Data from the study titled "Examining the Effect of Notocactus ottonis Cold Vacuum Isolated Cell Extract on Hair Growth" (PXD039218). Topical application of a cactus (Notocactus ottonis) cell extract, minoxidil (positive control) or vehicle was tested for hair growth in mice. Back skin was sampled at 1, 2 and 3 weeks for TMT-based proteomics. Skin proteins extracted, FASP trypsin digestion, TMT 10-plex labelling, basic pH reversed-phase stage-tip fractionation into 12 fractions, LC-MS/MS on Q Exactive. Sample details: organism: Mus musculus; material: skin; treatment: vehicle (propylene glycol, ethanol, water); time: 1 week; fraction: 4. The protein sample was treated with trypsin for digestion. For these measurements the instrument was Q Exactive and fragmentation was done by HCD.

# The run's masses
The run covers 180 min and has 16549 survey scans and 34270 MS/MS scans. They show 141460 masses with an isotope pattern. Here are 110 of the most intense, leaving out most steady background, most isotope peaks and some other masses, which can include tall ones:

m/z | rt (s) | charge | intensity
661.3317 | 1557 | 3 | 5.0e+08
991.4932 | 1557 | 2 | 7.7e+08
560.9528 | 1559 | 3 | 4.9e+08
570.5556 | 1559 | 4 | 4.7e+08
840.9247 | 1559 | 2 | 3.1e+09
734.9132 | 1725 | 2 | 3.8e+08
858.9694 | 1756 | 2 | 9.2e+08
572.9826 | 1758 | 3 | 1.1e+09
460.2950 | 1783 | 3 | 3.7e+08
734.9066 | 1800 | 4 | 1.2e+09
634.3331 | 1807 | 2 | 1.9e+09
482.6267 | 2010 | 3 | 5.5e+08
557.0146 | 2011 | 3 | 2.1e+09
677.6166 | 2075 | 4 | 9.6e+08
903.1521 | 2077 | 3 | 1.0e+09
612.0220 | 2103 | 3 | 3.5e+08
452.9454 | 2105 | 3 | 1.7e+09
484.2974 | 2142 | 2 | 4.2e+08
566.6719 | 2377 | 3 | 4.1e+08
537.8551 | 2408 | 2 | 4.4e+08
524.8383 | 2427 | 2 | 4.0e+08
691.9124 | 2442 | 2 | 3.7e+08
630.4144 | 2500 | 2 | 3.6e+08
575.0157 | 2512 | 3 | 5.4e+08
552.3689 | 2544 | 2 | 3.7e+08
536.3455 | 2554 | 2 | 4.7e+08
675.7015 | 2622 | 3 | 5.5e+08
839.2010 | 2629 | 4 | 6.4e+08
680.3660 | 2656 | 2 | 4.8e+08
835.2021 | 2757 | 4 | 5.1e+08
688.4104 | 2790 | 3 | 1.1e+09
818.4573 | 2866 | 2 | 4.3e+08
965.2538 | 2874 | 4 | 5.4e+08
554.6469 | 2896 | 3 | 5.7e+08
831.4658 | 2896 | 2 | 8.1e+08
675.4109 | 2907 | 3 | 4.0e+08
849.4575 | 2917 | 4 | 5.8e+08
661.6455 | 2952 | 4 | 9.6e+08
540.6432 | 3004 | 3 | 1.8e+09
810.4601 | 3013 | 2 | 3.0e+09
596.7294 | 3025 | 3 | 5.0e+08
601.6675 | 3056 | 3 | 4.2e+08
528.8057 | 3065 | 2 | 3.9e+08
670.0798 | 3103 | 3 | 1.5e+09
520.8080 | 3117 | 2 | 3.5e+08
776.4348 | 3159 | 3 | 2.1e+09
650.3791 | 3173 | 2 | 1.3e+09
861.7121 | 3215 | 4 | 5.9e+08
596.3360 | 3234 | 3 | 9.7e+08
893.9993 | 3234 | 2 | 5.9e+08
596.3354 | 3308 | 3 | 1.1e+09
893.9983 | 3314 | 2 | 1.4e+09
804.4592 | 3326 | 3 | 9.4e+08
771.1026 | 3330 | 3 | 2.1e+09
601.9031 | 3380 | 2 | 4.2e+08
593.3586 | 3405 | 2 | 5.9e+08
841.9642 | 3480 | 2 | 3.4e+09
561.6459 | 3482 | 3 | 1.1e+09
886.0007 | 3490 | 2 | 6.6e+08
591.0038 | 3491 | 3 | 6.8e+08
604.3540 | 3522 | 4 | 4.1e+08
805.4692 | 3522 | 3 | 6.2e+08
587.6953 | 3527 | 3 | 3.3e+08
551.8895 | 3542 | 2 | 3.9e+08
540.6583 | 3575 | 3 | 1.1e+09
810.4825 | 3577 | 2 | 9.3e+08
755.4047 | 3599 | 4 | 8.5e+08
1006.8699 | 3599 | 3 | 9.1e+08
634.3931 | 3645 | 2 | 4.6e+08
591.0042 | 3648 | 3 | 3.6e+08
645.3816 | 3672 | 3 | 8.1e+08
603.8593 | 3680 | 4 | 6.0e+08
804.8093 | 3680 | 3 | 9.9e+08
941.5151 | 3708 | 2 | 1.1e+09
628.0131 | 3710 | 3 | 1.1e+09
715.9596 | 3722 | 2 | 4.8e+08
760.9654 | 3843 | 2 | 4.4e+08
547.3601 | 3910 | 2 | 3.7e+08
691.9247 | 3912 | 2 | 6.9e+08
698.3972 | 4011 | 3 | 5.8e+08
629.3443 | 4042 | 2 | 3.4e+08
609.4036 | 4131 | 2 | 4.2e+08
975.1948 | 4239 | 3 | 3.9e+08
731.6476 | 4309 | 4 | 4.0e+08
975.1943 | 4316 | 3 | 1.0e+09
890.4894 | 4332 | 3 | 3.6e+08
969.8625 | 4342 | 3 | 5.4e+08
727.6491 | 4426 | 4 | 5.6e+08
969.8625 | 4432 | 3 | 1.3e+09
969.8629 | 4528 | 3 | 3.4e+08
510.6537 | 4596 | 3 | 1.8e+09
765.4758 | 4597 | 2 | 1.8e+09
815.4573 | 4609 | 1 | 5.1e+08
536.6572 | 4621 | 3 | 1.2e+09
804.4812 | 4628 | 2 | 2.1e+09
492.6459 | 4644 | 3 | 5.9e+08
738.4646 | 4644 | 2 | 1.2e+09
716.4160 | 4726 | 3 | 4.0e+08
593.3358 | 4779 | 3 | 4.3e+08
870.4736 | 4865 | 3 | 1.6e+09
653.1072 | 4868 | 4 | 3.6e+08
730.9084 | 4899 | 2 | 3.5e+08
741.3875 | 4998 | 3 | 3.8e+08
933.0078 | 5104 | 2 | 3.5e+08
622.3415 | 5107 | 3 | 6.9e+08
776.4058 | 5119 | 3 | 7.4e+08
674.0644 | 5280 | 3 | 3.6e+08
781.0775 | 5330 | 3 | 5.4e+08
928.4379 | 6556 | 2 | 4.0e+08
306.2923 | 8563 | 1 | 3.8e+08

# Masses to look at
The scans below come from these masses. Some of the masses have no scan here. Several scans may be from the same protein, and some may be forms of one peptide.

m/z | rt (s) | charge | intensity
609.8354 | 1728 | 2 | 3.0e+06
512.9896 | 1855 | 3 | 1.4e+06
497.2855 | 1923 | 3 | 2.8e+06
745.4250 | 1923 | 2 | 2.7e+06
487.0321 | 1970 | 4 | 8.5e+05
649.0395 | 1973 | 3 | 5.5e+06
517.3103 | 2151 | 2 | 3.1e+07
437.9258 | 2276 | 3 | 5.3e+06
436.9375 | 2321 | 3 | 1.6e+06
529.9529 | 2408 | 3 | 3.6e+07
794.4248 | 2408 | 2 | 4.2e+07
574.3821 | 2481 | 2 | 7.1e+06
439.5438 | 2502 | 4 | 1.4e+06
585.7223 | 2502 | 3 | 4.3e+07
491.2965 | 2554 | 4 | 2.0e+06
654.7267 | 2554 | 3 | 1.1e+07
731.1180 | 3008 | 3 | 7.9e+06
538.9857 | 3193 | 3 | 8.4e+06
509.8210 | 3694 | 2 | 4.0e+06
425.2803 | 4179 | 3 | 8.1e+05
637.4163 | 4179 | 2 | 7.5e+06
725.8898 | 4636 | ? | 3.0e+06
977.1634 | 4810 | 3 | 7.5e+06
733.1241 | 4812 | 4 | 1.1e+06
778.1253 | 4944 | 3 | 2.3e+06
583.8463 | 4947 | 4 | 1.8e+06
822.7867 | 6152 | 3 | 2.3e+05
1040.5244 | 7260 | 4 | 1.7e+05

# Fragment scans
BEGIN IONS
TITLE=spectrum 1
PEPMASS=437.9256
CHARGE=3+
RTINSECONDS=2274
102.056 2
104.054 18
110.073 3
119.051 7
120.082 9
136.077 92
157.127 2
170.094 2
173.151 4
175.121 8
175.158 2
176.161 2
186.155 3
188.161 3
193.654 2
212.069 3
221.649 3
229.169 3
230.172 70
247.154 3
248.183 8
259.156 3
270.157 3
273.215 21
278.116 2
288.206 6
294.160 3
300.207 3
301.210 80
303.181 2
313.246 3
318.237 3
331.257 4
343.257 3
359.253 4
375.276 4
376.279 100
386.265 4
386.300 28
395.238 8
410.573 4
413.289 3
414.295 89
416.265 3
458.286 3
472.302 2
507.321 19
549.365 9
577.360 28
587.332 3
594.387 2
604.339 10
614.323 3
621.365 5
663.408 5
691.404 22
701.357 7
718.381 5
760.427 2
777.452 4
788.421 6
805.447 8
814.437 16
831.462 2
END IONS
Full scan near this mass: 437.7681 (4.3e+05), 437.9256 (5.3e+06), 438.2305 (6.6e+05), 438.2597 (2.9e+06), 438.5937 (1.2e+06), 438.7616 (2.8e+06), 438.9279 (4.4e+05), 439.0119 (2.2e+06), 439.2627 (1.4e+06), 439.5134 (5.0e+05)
Likeliest peptide: [TMT6plex]-AIYNNMK[TMT6plex] (almost certain)
From: Sarcoplasmic/endoplasmic reticulum calcium ATPase 1 (Atp2a1, Q8R429, Mus musculus) (or a close relative)
Annotation:
104.054,imm(M)
136.077,imm(Y)
230.172,intact tag
273.215,a1
278.116,YN internal
301.210,b1
359.253,y1-NH3
376.279,y1
386.300,a2
414.295,b2
507.321,y2
549.365,a3
577.360,b3
604.339,y3-NH3
621.365,y3
663.408,a4
691.404,b4
718.381,y4-NH3
777.452,a5
788.421,b5-NH3
805.447,b5

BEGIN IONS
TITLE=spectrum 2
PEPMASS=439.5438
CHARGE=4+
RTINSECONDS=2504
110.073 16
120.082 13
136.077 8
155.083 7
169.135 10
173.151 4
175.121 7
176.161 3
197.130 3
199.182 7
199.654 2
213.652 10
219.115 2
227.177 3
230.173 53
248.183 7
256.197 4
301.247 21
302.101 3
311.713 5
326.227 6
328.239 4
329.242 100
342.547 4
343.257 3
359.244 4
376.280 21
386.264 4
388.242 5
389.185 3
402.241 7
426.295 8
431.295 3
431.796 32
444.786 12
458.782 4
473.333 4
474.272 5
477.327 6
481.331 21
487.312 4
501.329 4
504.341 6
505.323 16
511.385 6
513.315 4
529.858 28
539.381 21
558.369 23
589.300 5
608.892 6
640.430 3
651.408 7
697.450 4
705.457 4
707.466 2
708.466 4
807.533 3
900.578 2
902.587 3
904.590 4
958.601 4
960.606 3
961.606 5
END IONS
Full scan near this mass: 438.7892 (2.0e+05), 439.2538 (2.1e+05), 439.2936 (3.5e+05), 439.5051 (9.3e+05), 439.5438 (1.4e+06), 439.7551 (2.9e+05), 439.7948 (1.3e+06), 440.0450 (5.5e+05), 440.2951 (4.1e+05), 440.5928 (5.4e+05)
Likeliest peptide: [TMT6plex]-VPLTGPVK[TMT6plex]EK[TMT6plex] (almost certain)
From: Sarcoplasmic/endoplasmic reticulum calcium ATPase 1 (Atp2a1, Q8R429, Mus musculus)
Annotation:
155.083,GP internal
169.135,PV-CO internal
197.130,PV internal
230.173,intact tag
301.247,a1
329.242,b1
376.280,y1
426.295,b2
431.796,y3^2+
481.331,y4^2+
487.312,y2-H2O
505.323,y2
511.385,a3
529.858,y5^2+
539.381,b3
558.369,y6^2+
608.892,y7^2+
640.430,b4
697.450,b5

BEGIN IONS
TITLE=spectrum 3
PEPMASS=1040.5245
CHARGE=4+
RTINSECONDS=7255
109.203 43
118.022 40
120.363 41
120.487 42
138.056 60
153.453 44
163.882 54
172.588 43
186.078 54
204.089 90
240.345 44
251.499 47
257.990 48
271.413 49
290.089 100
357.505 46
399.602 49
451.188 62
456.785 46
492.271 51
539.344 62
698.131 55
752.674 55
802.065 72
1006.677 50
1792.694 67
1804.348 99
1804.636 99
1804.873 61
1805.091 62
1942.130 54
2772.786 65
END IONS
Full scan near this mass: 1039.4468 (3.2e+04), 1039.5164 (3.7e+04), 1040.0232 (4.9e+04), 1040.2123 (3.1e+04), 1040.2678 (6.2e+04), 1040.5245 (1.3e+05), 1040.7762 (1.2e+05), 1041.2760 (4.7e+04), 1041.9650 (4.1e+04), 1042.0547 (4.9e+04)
Likeliest peptide: not identified

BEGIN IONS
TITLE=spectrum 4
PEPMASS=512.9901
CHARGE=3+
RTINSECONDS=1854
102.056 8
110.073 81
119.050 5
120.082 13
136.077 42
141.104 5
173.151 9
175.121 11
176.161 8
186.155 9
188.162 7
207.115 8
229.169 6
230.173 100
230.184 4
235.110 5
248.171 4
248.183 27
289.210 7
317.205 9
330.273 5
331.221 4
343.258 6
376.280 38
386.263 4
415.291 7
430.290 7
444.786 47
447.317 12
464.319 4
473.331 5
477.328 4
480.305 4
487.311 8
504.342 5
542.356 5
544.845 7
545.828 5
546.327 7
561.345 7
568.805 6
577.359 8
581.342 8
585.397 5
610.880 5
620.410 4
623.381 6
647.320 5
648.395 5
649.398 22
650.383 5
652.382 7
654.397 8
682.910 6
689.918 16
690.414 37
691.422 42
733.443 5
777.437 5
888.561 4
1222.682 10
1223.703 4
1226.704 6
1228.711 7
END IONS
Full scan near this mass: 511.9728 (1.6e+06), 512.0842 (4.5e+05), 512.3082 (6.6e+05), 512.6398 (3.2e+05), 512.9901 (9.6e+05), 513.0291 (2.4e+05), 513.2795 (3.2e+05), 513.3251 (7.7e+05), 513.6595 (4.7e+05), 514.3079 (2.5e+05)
Likeliest peptide: [TMT6plex]-SVK[TMT6plex]DAMAK[TMT6plex] (almost certain)
From: Reticulon-4 (Rtn4, Q99P72, Mus musculus)
Annotation:
230.173,intact tag
289.210,a1
317.205,b1
376.280,y1
430.290,y2-NH3
444.786,b4^2+
447.317,y2
480.305,b5^2+
545.828,b6^2+
546.327,b6^2+ M+1
561.345,y6^2+
581.342,b7^2+
610.880,y7^2+
649.398,y4
888.561,b4

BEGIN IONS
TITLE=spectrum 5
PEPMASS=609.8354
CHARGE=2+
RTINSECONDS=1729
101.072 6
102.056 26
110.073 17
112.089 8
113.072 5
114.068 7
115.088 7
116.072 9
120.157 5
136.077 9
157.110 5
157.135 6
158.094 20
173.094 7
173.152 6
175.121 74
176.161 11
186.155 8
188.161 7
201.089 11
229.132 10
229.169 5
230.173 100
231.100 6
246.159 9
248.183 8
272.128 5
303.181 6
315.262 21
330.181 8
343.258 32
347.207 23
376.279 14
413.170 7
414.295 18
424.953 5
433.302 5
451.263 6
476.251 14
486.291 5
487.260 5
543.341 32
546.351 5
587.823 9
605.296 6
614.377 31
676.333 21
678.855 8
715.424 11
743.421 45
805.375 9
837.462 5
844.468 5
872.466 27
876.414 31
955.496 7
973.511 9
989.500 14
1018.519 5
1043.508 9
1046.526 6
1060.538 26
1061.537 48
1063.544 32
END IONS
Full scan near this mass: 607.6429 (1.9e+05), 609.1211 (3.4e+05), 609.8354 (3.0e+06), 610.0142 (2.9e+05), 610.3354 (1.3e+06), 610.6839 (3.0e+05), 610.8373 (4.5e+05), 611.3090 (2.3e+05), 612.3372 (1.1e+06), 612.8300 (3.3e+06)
Likeliest peptide: [TMT6plex]-LAEAEETAR (almost certain)
From: Cell cycle and apoptosis regulator protein 2 (Ccar2, Q8VDP4, Mus musculus)
Annotation:
102.056,imm(E)
112.089,imm(R-NH3)
157.110,y1-H2O
158.094,y1-NH3
173.094,TA internal
175.121,y1
201.089,AE internal
229.132,y2-NH3
230.173,intact tag
231.100,ET internal
246.159,y2
272.128,AEA internal
315.262,a1
330.181,y3-NH3
343.258,b1
347.207,y3
414.295,b2
476.251,y4
543.341,b3
605.296,y5
614.377,b4
676.333,y6
715.424,a5
743.421,b5
805.375,y7
844.468,a6
872.466,b6
876.414,y8
955.496,b7-H2O
973.511,b7

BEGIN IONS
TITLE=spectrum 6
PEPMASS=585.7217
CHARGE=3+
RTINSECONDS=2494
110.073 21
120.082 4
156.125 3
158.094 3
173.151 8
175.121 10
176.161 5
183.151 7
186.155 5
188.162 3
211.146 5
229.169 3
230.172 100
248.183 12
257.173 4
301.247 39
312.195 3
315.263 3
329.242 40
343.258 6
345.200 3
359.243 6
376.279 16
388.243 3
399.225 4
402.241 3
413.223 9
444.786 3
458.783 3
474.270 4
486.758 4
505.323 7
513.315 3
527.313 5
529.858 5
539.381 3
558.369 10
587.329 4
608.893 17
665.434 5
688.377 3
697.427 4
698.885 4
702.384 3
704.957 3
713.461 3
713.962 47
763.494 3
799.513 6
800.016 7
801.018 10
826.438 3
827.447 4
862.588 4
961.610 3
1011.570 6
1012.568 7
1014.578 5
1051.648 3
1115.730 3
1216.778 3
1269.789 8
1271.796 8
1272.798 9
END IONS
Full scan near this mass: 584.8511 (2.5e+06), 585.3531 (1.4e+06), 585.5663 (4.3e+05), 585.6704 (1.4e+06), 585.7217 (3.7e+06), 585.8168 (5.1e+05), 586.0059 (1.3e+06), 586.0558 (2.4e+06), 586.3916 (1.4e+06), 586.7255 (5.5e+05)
Same neutral mass as scan 2, at another charge and at about the same time. Shared peaks include scan 2's b1, b3, y1, y2, y5^2+, y6^2+ and y7^2+.
Likeliest peptide: [TMT6plex]-VPLTGPVK[TMT6plex]EK[TMT6plex] (almost certain)
From: Sarcoplasmic/endoplasmic reticulum calcium ATPase 1 (Atp2a1, Q8R429, Mus musculus)
Annotation:
230.172,intact tag
301.247,a1
312.195,PLT internal
329.242,b1
376.279,y1
505.323,y2
529.858,y5^2+
539.381,b3
558.369,y6^2+
608.893,y7^2+
665.434,y8^2+
704.957,y9-H2O^2+
713.962,y9^2+
862.588,y3
1115.730,y6
1216.778,y7

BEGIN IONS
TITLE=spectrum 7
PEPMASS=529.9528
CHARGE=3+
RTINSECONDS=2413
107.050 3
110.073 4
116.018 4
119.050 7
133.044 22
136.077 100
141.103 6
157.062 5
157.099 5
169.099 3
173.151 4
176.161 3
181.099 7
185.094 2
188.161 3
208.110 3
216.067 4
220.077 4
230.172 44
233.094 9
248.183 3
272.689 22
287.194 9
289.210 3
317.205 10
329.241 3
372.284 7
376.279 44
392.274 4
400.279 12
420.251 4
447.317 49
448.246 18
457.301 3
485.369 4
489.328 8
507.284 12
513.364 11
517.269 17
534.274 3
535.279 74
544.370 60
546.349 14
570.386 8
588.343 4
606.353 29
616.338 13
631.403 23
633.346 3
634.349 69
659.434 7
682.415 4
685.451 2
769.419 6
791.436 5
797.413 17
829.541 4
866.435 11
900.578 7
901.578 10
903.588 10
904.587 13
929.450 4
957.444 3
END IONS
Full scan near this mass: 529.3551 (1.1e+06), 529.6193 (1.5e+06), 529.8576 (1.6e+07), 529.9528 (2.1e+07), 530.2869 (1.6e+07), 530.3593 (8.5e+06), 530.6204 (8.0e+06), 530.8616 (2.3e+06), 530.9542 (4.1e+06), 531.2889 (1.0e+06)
Likeliest peptide: [TMT6plex]-SMSVYC[Carbamidomethyl]SPAK[TMT6plex] (almost certain)
From: Sarcoplasmic/endoplasmic reticulum calcium ATPase 1 (Atp2a1, Q8R429, Mus musculus)
Annotation:
133.044,imm(C(cam))
136.077,imm(Y)
141.103,PA-CO internal
157.099,SP-CO internal
169.099,PA internal
185.094,SP internal
230.172,intact tag
272.689,y3^2+
289.210,a1
317.205,b1
376.279,y1
420.251,a2
447.317,y2
448.246,b2
507.284,a3
517.269,b3-H2O
535.279,b3
544.370,y3
606.353,a4
616.338,b4-H2O
631.403,y4
634.349,b4
769.419,a5
791.436,y5
797.413,b5
929.450,a6
957.444,b6

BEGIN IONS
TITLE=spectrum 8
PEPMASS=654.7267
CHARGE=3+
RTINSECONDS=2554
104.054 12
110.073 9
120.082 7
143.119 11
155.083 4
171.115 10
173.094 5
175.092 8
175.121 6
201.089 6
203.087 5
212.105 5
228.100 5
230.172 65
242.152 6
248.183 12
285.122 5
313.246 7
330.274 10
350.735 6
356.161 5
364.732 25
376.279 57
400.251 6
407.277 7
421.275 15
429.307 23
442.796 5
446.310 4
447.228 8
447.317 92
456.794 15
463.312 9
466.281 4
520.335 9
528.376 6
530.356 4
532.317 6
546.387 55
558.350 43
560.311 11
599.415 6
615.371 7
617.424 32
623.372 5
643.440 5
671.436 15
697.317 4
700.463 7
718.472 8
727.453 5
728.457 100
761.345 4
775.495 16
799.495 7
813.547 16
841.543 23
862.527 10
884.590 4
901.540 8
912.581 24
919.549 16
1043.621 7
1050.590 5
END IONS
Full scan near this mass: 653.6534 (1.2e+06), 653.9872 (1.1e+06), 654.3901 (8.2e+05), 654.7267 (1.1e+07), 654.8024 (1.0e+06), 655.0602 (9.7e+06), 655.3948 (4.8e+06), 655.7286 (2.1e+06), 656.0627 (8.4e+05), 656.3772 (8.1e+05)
Likeliest peptide: K[TMT6plex]AEIGIAMGSGTAVAK[TMT6plex] (almost certain)
From: Sarcoplasmic/endoplasmic reticulum calcium ATPase 1 (Atp2a1, Q8R429, Mus musculus) (or a close relative)
Annotation:
104.054,imm(M)
143.119,IG-CO internal
155.083,TA-H2O internal
171.115,IG internal
173.094,TA internal
175.092,AM-CO internal
201.089,AE internal
203.087,AM internal
230.172,intact tag
242.152,GIA internal
330.274,a1
350.735,y5-H2O^2+
364.732,b5^2+
376.279,y1
421.275,b6^2+
429.307,b2
447.317,y2
456.794,b7^2+
528.376,y3-H2O
530.356,a3
546.387,y3
558.350,b3
599.415,y4-H2O
617.424,y4
643.440,a4
671.436,b4
700.463,y5-H2O
718.472,y5
728.457,b5
775.495,y6
813.547,a6
841.543,b6
862.527,y7
884.590,a7
901.540,y8-H2O
912.581,b7
919.549,y8
1043.621,b8
1050.590,y9

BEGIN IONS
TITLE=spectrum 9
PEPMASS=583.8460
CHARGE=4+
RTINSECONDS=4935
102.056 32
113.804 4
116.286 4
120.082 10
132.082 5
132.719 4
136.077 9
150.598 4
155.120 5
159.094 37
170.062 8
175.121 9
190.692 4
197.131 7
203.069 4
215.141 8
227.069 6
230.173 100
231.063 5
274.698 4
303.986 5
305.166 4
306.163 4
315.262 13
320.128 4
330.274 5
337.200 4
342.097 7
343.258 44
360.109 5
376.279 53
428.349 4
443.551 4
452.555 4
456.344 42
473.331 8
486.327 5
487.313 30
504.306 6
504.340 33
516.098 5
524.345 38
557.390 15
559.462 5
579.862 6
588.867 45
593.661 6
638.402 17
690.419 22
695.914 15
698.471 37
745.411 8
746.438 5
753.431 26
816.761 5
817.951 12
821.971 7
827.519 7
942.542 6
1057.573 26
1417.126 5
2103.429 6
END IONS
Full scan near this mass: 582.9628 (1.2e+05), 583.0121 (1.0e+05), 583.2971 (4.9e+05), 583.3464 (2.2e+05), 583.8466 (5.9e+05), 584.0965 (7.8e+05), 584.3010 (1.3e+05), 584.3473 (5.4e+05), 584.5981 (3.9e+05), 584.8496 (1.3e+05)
Likeliest peptide: [TMT6plex]-IIEIEDDVEK[TMT6plex]WQK[TMT6plex] (almost certain)
From: Tripartite motif-containing protein 29 (Trim29, Q8R2Q0, Mus musculus)
Annotation:
102.056,imm(E)
159.094,imm(W)
203.069,DD-CO internal
230.173,intact tag
231.063,DD internal
315.262,a1
337.200,y3-NH3^2+
342.097,EDD-H2O internal
343.258,b1
360.109,EDD internal
376.279,y1
428.349,a2
456.344,b2
486.327,y2-H2O
487.313,y2-NH3
504.340,y2
524.345,y4^2+
557.390,a3
579.862,y5-H2O^2+
588.867,y5^2+
638.402,y6^2+
690.419,y3
695.914,y7^2+
698.471,b4
753.431,y8^2+
817.951,y9^2+
821.971,b10^2+
827.519,b5
942.542,b6
1057.573,b7

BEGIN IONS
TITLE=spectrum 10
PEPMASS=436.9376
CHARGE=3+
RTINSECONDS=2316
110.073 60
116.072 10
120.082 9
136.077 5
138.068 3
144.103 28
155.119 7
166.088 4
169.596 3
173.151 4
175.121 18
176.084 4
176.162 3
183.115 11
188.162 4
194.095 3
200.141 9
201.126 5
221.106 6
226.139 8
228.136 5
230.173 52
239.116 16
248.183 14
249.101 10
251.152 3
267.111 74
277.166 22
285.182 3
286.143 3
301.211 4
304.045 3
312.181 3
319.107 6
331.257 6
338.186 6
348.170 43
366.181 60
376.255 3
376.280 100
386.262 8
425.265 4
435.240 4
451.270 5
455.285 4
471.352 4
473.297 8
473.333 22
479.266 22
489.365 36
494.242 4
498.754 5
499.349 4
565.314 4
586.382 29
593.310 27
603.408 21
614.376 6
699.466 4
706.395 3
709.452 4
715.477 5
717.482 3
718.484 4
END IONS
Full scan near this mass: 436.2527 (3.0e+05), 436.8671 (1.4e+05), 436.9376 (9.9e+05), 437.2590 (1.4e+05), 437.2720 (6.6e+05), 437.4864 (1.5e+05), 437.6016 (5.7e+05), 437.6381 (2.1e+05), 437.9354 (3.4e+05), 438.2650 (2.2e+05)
Likeliest peptide: HEVININLK[TMT6plex] (almost certain)
From: Glutathione S-transferase omega-1 (Gsto1, O09131, Mus musculus) (or a close relative)
Annotation:
110.073,imm(H)
200.141,IN-CO internal
228.136,IN internal
230.173,intact tag
239.116,a2
249.101,b2-H2O
267.111,b2
338.186,a3
348.170,b3-H2O
366.181,b3
376.280,y1
451.270,a4
471.352,y2-H2O
479.266,b4
489.365,y2
565.314,a5
586.382,y3-NH3
593.310,b5
603.408,y3
699.466,y4-NH3
706.395,b6

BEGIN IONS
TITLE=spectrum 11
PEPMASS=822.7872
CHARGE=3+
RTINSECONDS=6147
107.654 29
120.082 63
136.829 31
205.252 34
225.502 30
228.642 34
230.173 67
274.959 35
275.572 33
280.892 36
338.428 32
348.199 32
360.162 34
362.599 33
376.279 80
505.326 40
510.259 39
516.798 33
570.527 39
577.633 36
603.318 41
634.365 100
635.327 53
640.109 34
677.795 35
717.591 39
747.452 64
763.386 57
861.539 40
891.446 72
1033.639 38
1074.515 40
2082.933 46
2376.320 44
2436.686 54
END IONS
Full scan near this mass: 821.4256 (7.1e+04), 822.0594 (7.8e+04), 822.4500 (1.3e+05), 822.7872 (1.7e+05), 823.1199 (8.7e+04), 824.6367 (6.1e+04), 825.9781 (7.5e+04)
Likeliest peptide: [TMT6plex]-EEFQQQATELTAIIEEK[TMT6plex] as its M+1 isotope (highly likely)
From: Golgin subfamily A member 1 (Golga1, Q9CW79, Mus musculus)
Annotation:
120.082,imm(F)
230.173,intact tag
376.279,y1
505.326,y2
634.365,y3
635.327,b3
747.452,y4
763.386,b4
891.446,b5

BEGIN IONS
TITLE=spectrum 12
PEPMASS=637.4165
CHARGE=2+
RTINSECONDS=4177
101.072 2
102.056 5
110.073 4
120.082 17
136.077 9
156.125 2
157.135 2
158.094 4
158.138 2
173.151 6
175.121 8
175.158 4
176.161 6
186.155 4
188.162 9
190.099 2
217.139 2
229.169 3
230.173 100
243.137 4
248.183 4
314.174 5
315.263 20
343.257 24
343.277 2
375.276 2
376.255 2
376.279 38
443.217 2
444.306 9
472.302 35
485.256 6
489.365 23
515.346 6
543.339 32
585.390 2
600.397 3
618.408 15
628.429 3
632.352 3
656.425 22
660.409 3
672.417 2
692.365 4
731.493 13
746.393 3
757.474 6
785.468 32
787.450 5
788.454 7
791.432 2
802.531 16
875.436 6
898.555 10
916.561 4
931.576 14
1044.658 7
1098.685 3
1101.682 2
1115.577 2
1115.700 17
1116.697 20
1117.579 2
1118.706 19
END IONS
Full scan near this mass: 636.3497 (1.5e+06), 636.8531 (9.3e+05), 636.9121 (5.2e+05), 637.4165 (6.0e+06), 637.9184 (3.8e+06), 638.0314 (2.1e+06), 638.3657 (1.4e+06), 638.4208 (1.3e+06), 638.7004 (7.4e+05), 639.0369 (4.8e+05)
Likeliest peptide: [TMT6plex]-LEALELK[TMT6plex] (almost certain)
From: Glutathione S-transferase omega-1 (Gsto1, O09131, Mus musculus) (or a close relative)
Annotation:
102.056,imm(E)
230.173,intact tag
243.137,LE internal
314.174,EAL internal
315.263,a1
343.257,b1
376.279,y1
443.217,EALE internal
444.306,a2
472.302,b2
489.365,y2
515.346,a3
543.339,b3
600.397,y3-H2O
618.408,y3
628.429,a4
656.425,b4
731.493,y4
757.474,a5
785.468,b5
802.531,y5
898.555,b6
931.576,y6

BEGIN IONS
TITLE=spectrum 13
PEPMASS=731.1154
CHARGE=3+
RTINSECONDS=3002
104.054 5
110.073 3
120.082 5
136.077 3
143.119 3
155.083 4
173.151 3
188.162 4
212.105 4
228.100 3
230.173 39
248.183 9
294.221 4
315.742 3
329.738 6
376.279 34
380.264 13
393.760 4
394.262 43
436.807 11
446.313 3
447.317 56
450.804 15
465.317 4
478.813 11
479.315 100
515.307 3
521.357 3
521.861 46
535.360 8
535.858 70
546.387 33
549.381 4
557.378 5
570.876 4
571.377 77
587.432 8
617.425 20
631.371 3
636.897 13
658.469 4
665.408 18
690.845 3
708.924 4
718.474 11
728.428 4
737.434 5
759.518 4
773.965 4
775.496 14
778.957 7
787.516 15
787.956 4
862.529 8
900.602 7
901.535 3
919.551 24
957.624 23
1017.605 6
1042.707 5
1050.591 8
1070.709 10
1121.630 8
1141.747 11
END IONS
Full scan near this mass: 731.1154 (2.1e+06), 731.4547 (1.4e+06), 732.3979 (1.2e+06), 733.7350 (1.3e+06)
Against scan 8, this peptide measures about 229.17 Da heavier. Shared peaks include scan 8's y2, y3, y4, y5, y6, y7, y8 and y9. Shifted by that mass, divided by the ion's charge: that scan's b2 to 658.469, b3 to 787.516, b4 to 900.602, b5 to 957.624, b5^2+ to 479.315.
Likeliest peptide: [TMT6plex]-K[TMT6plex]AEIGIAMGSGTAVAK[TMT6plex] (almost certain)
From: Sarcoplasmic/endoplasmic reticulum calcium ATPase 1 (Atp2a1, Q8R429, Mus musculus) (or a close relative)
Annotation:
104.054,imm(M)
230.173,intact tag
294.221,b1^2+
329.738,b2^2+
376.279,y1
394.262,b3^2+
447.317,y2
450.804,b4^2+
479.315,b5^2+
535.858,b6^2+
546.387,y3
571.377,b7^2+
587.432,b1
617.425,y4
636.897,b8^2+
658.469,b2
665.408,b9^2+
708.924,b10^2+
718.474,y5
728.428,b11-H2O^2+
737.434,b11^2+
759.518,a3
775.496,y6
778.957,b12-H2O^2+
787.516,b3
787.956,b12^2+
862.529,y7
900.602,b4
901.535,y8-H2O
919.551,y8
957.624,b5
1042.707,a6
1050.591,y9
1070.709,b6
1121.630,y10
1141.747,b7

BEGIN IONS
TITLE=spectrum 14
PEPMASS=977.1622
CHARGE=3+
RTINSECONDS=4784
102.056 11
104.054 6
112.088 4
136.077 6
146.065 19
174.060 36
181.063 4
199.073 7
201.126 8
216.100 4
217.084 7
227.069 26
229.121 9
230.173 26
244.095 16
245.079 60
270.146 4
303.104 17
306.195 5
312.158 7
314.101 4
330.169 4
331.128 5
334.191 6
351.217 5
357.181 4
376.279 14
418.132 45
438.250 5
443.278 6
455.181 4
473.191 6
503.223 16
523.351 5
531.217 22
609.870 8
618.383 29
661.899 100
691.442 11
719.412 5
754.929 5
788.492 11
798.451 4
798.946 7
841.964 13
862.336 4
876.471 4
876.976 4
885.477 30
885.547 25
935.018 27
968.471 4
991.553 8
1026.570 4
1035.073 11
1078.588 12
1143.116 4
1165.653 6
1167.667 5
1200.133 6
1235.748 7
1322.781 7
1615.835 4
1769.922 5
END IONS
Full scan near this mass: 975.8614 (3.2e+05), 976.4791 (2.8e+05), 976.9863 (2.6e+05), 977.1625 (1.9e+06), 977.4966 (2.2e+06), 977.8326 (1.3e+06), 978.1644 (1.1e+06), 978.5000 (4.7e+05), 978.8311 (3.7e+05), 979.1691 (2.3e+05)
Likeliest peptide: [Acetyl]-MEDIDQSSLVSSSADSPPRPPPAFK[TMT6plex] (almost certain)
From: Reticulon-4 (Rtn4, Q99P72, Mus musculus)
Annotation:
102.056,imm(E)
104.054,imm(M)
112.088,imm(R-NH3)
146.065,a1
174.060,b1
201.126,SL internal
216.100,QS internal
217.084,ED-CO internal
227.069,ED-H2O internal
229.121,DI internal
230.173,intact tag
244.095,DQ internal
245.079,ED internal
303.104,b2
331.128,DQS internal
351.217,PPR internal
357.181,IDQ internal
376.279,y1
418.132,b3
438.250,SPPR internal
443.278,y6^2+
473.191,EDID internal
503.223,a4
523.351,y2
531.217,b4
609.870,y9-NH3^2+
618.383,y9^2+
661.899,y10^2+
691.442,y4
719.412,y11^2+
754.929,y12^2+
788.492,y5
798.451,y13^2+
798.946,y13^2+ M+1
841.964,y14^2+
876.471,y15-H2O^2+
876.976,y15-NH3^2+
885.477,y15^2+
885.547,y6
935.018,y16^2+
991.553,y17^2+
1026.570,y18-NH3^2+
1035.073,y18^2+
1078.588,y19^2+
1200.133,y21^2+
1235.748,y9
1322.781,y10

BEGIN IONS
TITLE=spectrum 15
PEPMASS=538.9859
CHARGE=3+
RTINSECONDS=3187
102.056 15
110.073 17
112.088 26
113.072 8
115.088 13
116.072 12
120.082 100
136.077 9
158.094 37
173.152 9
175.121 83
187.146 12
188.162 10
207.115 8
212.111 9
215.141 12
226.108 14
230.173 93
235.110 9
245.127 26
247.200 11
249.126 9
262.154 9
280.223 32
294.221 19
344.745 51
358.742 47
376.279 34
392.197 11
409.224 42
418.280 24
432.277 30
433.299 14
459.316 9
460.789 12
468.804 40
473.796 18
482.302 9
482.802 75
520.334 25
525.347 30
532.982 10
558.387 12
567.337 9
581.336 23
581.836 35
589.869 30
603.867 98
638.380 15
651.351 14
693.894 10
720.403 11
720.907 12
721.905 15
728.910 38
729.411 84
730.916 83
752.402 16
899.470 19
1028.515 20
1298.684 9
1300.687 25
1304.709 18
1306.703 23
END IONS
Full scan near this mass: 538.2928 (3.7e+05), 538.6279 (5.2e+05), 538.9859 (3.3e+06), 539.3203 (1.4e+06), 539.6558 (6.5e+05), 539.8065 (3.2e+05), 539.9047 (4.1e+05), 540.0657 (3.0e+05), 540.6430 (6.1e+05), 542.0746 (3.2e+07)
Likeliest peptide: [TMT6plex]-K[TMT6plex]EFTLEFSR (almost certain)
From: Sarcoplasmic/endoplasmic reticulum calcium ATPase 1 (Atp2a1, Q8R429, Mus musculus) (or a close relative)
Annotation:
102.056,imm(E)
112.088,imm(R-NH3)
120.082,imm(F)
158.094,y1-NH3
175.121,y1
187.146,TL-CO internal
207.115,FS-CO internal
215.141,TL internal
230.173,intact tag
235.110,FS internal
245.127,y2-NH3
249.126,FT internal
262.154,y2
294.221,b1^2+
358.742,b2^2+
392.197,y3-NH3
409.224,y3
432.277,b3^2+
473.796,b4-H2O^2+
482.802,b4^2+
532.982,p-H2O^3+
603.867,b6^2+
651.351,y5
752.402,y6
899.470,y7
1028.515,y8

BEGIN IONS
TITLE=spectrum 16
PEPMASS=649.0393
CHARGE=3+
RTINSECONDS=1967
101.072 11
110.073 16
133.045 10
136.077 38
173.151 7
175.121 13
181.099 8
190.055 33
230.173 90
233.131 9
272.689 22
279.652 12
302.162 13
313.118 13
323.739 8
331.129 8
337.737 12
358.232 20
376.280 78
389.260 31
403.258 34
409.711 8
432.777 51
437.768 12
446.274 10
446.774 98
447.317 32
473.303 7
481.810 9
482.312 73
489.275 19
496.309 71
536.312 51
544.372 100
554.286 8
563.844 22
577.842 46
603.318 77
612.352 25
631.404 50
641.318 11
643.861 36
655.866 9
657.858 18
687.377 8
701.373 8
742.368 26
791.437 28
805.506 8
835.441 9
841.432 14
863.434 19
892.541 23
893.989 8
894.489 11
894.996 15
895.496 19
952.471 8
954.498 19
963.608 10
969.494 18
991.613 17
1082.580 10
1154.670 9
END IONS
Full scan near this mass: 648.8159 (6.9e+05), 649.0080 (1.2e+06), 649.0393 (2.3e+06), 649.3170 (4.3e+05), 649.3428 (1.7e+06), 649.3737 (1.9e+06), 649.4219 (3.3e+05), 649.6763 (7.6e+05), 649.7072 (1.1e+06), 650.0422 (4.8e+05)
Compared with scan 7, the neutral mass is about 357.26 Da heavier. Shared peaks include scan 7's y1, y2, y3, y3^2+, y4 and y5. Shifted by that mass: scan 7's b2 to 805.506 (b3 here), b3 to 892.541 (b4 here), b4 to 991.613 (b5 here), b5 to 1154.670 (b6 here).
Likeliest peptide: [TMT6plex]-K[TMT6plex]SMSVYC[Carbamidomethyl]SPAK[TMT6plex] (almost certain)
From: Sarcoplasmic/endoplasmic reticulum calcium ATPase 1 (Atp2a1, Q8R429, Mus musculus)
Annotation:
133.045,imm(C(cam))
136.077,imm(Y)
230.173,intact tag
272.689,y3^2+
337.737,b2^2+
376.280,y1
403.258,b3^2+
437.768,b4-H2O^2+
446.774,b4^2+
447.317,y2
496.309,b5^2+
544.372,y3
577.842,b6^2+
631.404,y4
657.858,b7^2+
701.373,b8^2+
791.437,y5
805.506,b3
892.541,b4
954.498,y6
991.613,b5
1154.670,b6
Apparently also in the isolation window: [TMT6plex]-QMNPYIQVTSHQNR [z=3] - y1 175.121, b2 489.275, y4 554.286, b3 603.318, y5 641.318, y6 742.368, y7 841.432, b5 863.434, y8 969.494, y9 1082.580

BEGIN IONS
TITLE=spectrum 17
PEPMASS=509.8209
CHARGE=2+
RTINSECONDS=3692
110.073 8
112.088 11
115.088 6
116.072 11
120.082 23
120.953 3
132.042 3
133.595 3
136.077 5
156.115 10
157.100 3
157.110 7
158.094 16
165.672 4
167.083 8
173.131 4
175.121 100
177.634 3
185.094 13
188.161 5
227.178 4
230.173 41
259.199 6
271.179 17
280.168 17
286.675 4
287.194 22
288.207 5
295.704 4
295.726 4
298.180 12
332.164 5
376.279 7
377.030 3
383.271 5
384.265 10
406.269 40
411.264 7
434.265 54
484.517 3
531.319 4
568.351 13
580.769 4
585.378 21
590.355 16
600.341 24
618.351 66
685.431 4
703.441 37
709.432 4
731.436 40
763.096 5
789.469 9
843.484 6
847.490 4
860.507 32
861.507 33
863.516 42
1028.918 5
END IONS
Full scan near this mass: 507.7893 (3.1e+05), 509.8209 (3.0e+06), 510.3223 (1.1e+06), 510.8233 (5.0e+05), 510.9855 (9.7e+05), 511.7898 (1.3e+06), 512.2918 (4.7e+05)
Likeliest peptide: [TMT6plex]-GFPSLLR (almost certain)
From: Tripartite motif-containing protein 29 (Trim29, Q8R2Q0, Mus musculus)
Annotation:
112.088,imm(R-NH3)
120.082,imm(F)
157.100,PS-CO internal
157.110,y1-H2O
158.094,y1-NH3
167.083,PS-H2O internal
175.121,y1
185.094,PS internal
227.178,LL internal
230.173,intact tag
259.199,a1
271.179,y2-NH3
280.168,PSL-H2O internal
287.194,b1
288.207,y2
298.180,PSL internal
332.164,FPS internal
384.265,y3-NH3
406.269,a2
411.264,PSLL internal
434.265,b2
531.319,b3
568.351,y5-NH3
585.378,y5
590.355,a4
600.341,b4-H2O
618.351,b4
703.441,a5
731.436,b5

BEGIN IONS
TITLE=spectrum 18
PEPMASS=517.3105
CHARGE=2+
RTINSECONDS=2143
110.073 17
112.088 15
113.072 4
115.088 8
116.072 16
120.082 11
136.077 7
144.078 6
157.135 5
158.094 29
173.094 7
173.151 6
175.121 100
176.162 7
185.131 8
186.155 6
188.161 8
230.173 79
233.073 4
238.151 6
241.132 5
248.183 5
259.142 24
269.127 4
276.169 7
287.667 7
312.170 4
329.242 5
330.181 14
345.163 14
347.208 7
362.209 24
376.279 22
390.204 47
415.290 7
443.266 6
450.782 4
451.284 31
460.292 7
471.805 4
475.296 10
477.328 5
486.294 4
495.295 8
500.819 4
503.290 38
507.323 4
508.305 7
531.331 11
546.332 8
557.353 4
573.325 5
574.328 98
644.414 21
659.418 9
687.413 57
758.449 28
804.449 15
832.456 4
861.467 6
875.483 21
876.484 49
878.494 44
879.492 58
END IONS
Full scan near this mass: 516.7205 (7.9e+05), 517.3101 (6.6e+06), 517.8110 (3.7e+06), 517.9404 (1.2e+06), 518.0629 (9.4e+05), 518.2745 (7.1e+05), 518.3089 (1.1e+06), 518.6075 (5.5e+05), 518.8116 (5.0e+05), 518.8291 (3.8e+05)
Likeliest peptide: [TMT6plex]-C[Carbamidomethyl]LALATR (almost certain)
From: Sarcoplasmic/endoplasmic reticulum calcium ATPase 1 (Atp2a1, Q8R429, Mus musculus) (or a close relative)
Annotation:
112.088,imm(R-NH3)
157.135,LA-CO internal
158.094,y1-NH3
173.094,AT internal
175.121,y1
185.131,LA internal
230.173,intact tag
259.142,y2-NH3
276.169,y2
330.181,y3-NH3
347.208,y3
362.209,a1
390.204,b1
443.266,y4-NH3
460.292,y4
475.296,a2
503.290,b2
508.305,p-H2O^2+
531.331,y5
546.332,a3
574.328,b3
644.414,y6
659.418,a4
687.413,b4
758.449,b5

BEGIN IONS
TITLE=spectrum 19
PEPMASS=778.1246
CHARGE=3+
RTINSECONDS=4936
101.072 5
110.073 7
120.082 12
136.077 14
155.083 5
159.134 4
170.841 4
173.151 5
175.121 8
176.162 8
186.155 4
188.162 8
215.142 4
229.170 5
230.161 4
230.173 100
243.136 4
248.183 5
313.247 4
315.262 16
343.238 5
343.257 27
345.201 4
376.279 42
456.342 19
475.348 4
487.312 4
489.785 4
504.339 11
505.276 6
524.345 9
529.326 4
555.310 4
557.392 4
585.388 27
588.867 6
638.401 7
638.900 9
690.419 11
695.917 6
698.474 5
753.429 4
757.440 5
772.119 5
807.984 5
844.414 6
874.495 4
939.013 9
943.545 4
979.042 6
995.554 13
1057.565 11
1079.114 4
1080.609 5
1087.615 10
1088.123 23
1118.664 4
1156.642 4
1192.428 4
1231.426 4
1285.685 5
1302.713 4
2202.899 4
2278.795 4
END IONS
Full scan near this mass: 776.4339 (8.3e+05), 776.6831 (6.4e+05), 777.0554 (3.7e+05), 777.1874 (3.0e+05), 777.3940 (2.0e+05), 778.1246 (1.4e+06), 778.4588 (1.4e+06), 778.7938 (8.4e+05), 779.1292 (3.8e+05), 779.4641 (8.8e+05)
Same neutral mass as scan 9, at another charge and at about the same time. Shared peaks include scan 9's y1, y2, y3, y4^2+, y5^2+, y6^2+, y7^2+ and y8^2+.
Likeliest peptide: [TMT6plex]-IIEIEDDVEK[TMT6plex]WQK[TMT6plex] (almost certain)
From: Tripartite motif-containing protein 29 (Trim29, Q8R2Q0, Mus musculus)
Annotation:
101.072,imm(Q)
215.142,IE-CO internal
230.173,intact tag
243.136,IE internal
315.262,a1
343.257,b1
376.279,y1
456.342,b2
487.312,y2-NH3
504.339,y2
524.345,y4^2+
557.392,a3
585.388,b3
588.867,y5^2+
638.401,y6^2+
638.900,y6^2+ M+1
690.419,y3
695.917,y7^2+
698.474,b4
753.429,y8^2+
772.119,p-H2O^3+
874.495,y10^2+
939.013,y11^2+
979.042,b12^2+
995.554,y12^2+
1057.565,b7
1156.642,b8
1285.685,b9

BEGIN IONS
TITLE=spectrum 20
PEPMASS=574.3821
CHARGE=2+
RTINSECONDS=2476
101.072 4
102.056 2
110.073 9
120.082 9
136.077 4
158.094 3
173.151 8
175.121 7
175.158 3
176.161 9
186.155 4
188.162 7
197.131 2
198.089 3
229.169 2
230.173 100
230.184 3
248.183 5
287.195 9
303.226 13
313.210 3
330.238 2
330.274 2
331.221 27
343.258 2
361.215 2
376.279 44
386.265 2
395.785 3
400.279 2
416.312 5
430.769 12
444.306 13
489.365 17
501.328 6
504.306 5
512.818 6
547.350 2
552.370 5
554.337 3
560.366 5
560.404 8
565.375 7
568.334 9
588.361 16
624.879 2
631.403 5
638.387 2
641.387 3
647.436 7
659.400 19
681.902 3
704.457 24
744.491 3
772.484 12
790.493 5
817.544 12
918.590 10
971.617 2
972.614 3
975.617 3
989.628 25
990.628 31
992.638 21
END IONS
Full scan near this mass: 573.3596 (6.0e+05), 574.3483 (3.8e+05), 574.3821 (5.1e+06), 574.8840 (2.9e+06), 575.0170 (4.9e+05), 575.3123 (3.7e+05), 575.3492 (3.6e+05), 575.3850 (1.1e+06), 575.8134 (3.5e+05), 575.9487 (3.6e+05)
Likeliest peptide: [TMT6plex]-TLGSALK[TMT6plex] (almost certain)
From: Tripartite motif-containing protein 29 (Trim29, Q8R2Q0, Mus musculus)
Annotation:
230.173,intact tag
303.226,a1
331.221,b1
376.279,y1
416.312,a2
444.306,b2
489.365,y2
501.328,b3
560.366,a4
560.404,y3
565.375,p-H2O^2+
588.361,b4
631.403,a5
641.387,b5-H2O
647.436,y4
659.400,b5
704.457,y5
744.491,a6
772.484,b6
817.544,y6

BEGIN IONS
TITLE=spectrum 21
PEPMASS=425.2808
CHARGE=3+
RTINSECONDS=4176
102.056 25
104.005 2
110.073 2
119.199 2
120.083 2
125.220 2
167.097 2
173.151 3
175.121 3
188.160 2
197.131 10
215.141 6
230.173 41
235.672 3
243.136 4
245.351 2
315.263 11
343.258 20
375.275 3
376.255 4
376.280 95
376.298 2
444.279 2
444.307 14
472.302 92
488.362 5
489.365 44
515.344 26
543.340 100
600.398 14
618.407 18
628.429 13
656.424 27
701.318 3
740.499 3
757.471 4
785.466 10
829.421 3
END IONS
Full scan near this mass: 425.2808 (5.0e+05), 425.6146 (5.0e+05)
The same neutral mass as scan 12, in a different charge state and at about the same time. Shared peaks include scan 12's b1, b2, b3, b4, b5, y1, y2 and y3.
Likeliest peptide: [TMT6plex]-LEALELK[TMT6plex] (almost certain)
From: Glutathione S-transferase omega-1 (Gsto1, O09131, Mus musculus) (or a close relative)
Annotation:
102.056,imm(E)
215.141,LE-CO internal
230.173,intact tag
243.136,LE internal
315.263,a1
343.258,b1
376.280,y1
444.307,a2
472.302,b2
489.365,y2
515.344,a3
543.340,b3
600.398,y3-H2O
618.407,y3
628.429,a4
656.424,b4
757.471,a5
785.466,b5

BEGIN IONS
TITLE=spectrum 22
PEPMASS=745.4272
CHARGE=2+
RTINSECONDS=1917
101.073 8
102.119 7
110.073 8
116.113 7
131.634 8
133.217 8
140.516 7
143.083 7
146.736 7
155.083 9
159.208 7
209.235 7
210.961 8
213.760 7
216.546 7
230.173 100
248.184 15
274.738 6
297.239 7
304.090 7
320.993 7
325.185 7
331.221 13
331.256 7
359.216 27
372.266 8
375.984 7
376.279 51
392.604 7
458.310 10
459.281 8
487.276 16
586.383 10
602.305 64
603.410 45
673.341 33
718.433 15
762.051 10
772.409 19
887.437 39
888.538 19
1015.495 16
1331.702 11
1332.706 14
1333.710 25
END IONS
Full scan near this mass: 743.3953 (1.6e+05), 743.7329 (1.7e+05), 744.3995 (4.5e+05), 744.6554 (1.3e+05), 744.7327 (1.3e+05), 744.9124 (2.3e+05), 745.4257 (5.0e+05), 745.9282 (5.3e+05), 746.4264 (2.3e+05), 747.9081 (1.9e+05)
Likeliest peptide: [TMT6plex]-EQDAVDQVK[TMT6plex] (almost certain)
From: Tripartite motif-containing protein 29 (Trim29, Q8R2Q0, Mus musculus)
Annotation:
101.073,imm(Q)
230.173,intact tag
331.221,a1
359.216,b1
376.279,y1
459.281,a2
487.276,b2
586.383,y3-NH3
602.305,b3
603.410,y3
673.341,b4
718.433,y4
772.409,b5
887.437,b6
888.538,y6
1015.495,b7

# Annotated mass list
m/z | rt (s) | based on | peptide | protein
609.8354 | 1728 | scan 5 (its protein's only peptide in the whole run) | [TMT6plex]-LAEAEETAR | Ccar2 (rests on one peptide)
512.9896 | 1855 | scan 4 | [TMT6plex]-SVK[TMT6plex]DAMAK[TMT6plex] | Rtn4
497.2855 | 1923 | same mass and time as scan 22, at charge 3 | [TMT6plex]-EQDAVDQVK[TMT6plex] | Trim29
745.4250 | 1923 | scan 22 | [TMT6plex]-EQDAVDQVK[TMT6plex] | Trim29
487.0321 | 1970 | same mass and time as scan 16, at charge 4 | [TMT6plex]-K[TMT6plex]SMSVYC[Carbamidomethyl]SPAK[TMT6plex] | Atp2a1
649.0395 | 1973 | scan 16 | [TMT6plex]-K[TMT6plex]SMSVYC[Carbamidomethyl]SPAK[TMT6plex] | Atp2a1
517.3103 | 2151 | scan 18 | [TMT6plex]-C[Carbamidomethyl]LALATR | Atp2a1 (or a close relative)
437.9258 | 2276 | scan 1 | [TMT6plex]-AIYNNMK[TMT6plex] | Atp2a1 (or a close relative)
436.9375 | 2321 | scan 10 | HEVININLK[TMT6plex] | Gsto1 (or a close relative)
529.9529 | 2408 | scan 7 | [TMT6plex]-SMSVYC[Carbamidomethyl]SPAK[TMT6plex] | Atp2a1
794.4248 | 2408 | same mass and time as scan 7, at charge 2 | [TMT6plex]-SMSVYC[Carbamidomethyl]SPAK[TMT6plex] | Atp2a1
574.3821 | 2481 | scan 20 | [TMT6plex]-TLGSALK[TMT6plex] | Trim29
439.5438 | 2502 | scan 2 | [TMT6plex]-VPLTGPVK[TMT6plex]EK[TMT6plex] | Atp2a1
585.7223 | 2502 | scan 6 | [TMT6plex]-VPLTGPVK[TMT6plex]EK[TMT6plex] | Atp2a1
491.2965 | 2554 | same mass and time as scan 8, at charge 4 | K[TMT6plex]AEIGIAMGSGTAVAK[TMT6plex] | Atp2a1 (or a close relative)
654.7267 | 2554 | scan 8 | K[TMT6plex]AEIGIAMGSGTAVAK[TMT6plex] | Atp2a1 (or a close relative)
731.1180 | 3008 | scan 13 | [TMT6plex]-K[TMT6plex]AEIGIAMGSGTAVAK[TMT6plex] | Atp2a1 (or a close relative)
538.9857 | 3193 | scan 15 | [TMT6plex]-K[TMT6plex]EFTLEFSR | Atp2a1 (or a close relative)
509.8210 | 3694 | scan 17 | [TMT6plex]-GFPSLLR | Trim29
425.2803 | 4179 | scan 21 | [TMT6plex]-LEALELK[TMT6plex] | Gsto1 (or a close relative)
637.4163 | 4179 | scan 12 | [TMT6plex]-LEALELK[TMT6plex] | Gsto1 (or a close relative)
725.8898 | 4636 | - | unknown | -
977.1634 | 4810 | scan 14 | [Acetyl]-MEDIDQSSLVSSSADSPPRPPPAFK[TMT6plex] | Rtn4
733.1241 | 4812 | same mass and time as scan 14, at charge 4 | [Acetyl]-MEDIDQSSLVSSSADSPPRPPPAFK[TMT6plex] | Rtn4
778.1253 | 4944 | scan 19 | [TMT6plex]-IIEIEDDVEK[TMT6plex]WQK[TMT6plex] | Trim29
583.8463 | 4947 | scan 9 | [TMT6plex]-IIEIEDDVEK[TMT6plex]WQK[TMT6plex] | Trim29
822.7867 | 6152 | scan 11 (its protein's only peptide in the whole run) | [TMT6plex]-EEFQQQATELTAIIEEK[TMT6plex] as its M+1 isotope | Golga1 (rests on one peptide)
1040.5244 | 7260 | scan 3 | unknown | -

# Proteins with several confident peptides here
- Scans 1, 2, 6, 7, 8, 13, 15, 16 and 18: 7 peptides of Sarcoplasmic/endoplasmic reticulum calcium ATPase 1 (Atp2a1, Q8R429, Mus musculus). These scans cover residues 481-489, 492-502, 535-544, 561-567, 713-728 and 752-758 of its 994 residues. 4 of the peptides could also come from a close relative.
- Scans 4 and 14: 2 peptides of Reticulon-4 (Rtn4, Q99P72, Mus musculus). These scans cover residues 1-25 and 1142-1149 of its 1162 residues.
- Scans 9, 17, 19, 20 and 22: 4 peptides of Tripartite motif-containing protein 29 (Trim29, Q8R2Q0, Mus musculus). These scans cover residues 55-61, 282-294, 336-344 and 542-548 of its 587 residues.
- Scans 10, 12 and 21: 2 peptides of Glutathione S-transferase omega-1 (Gsto1, O09131, Mus musculus). These scans cover residues 49-57 and 183-189 of its 240 residues. Each could also come from a close relative.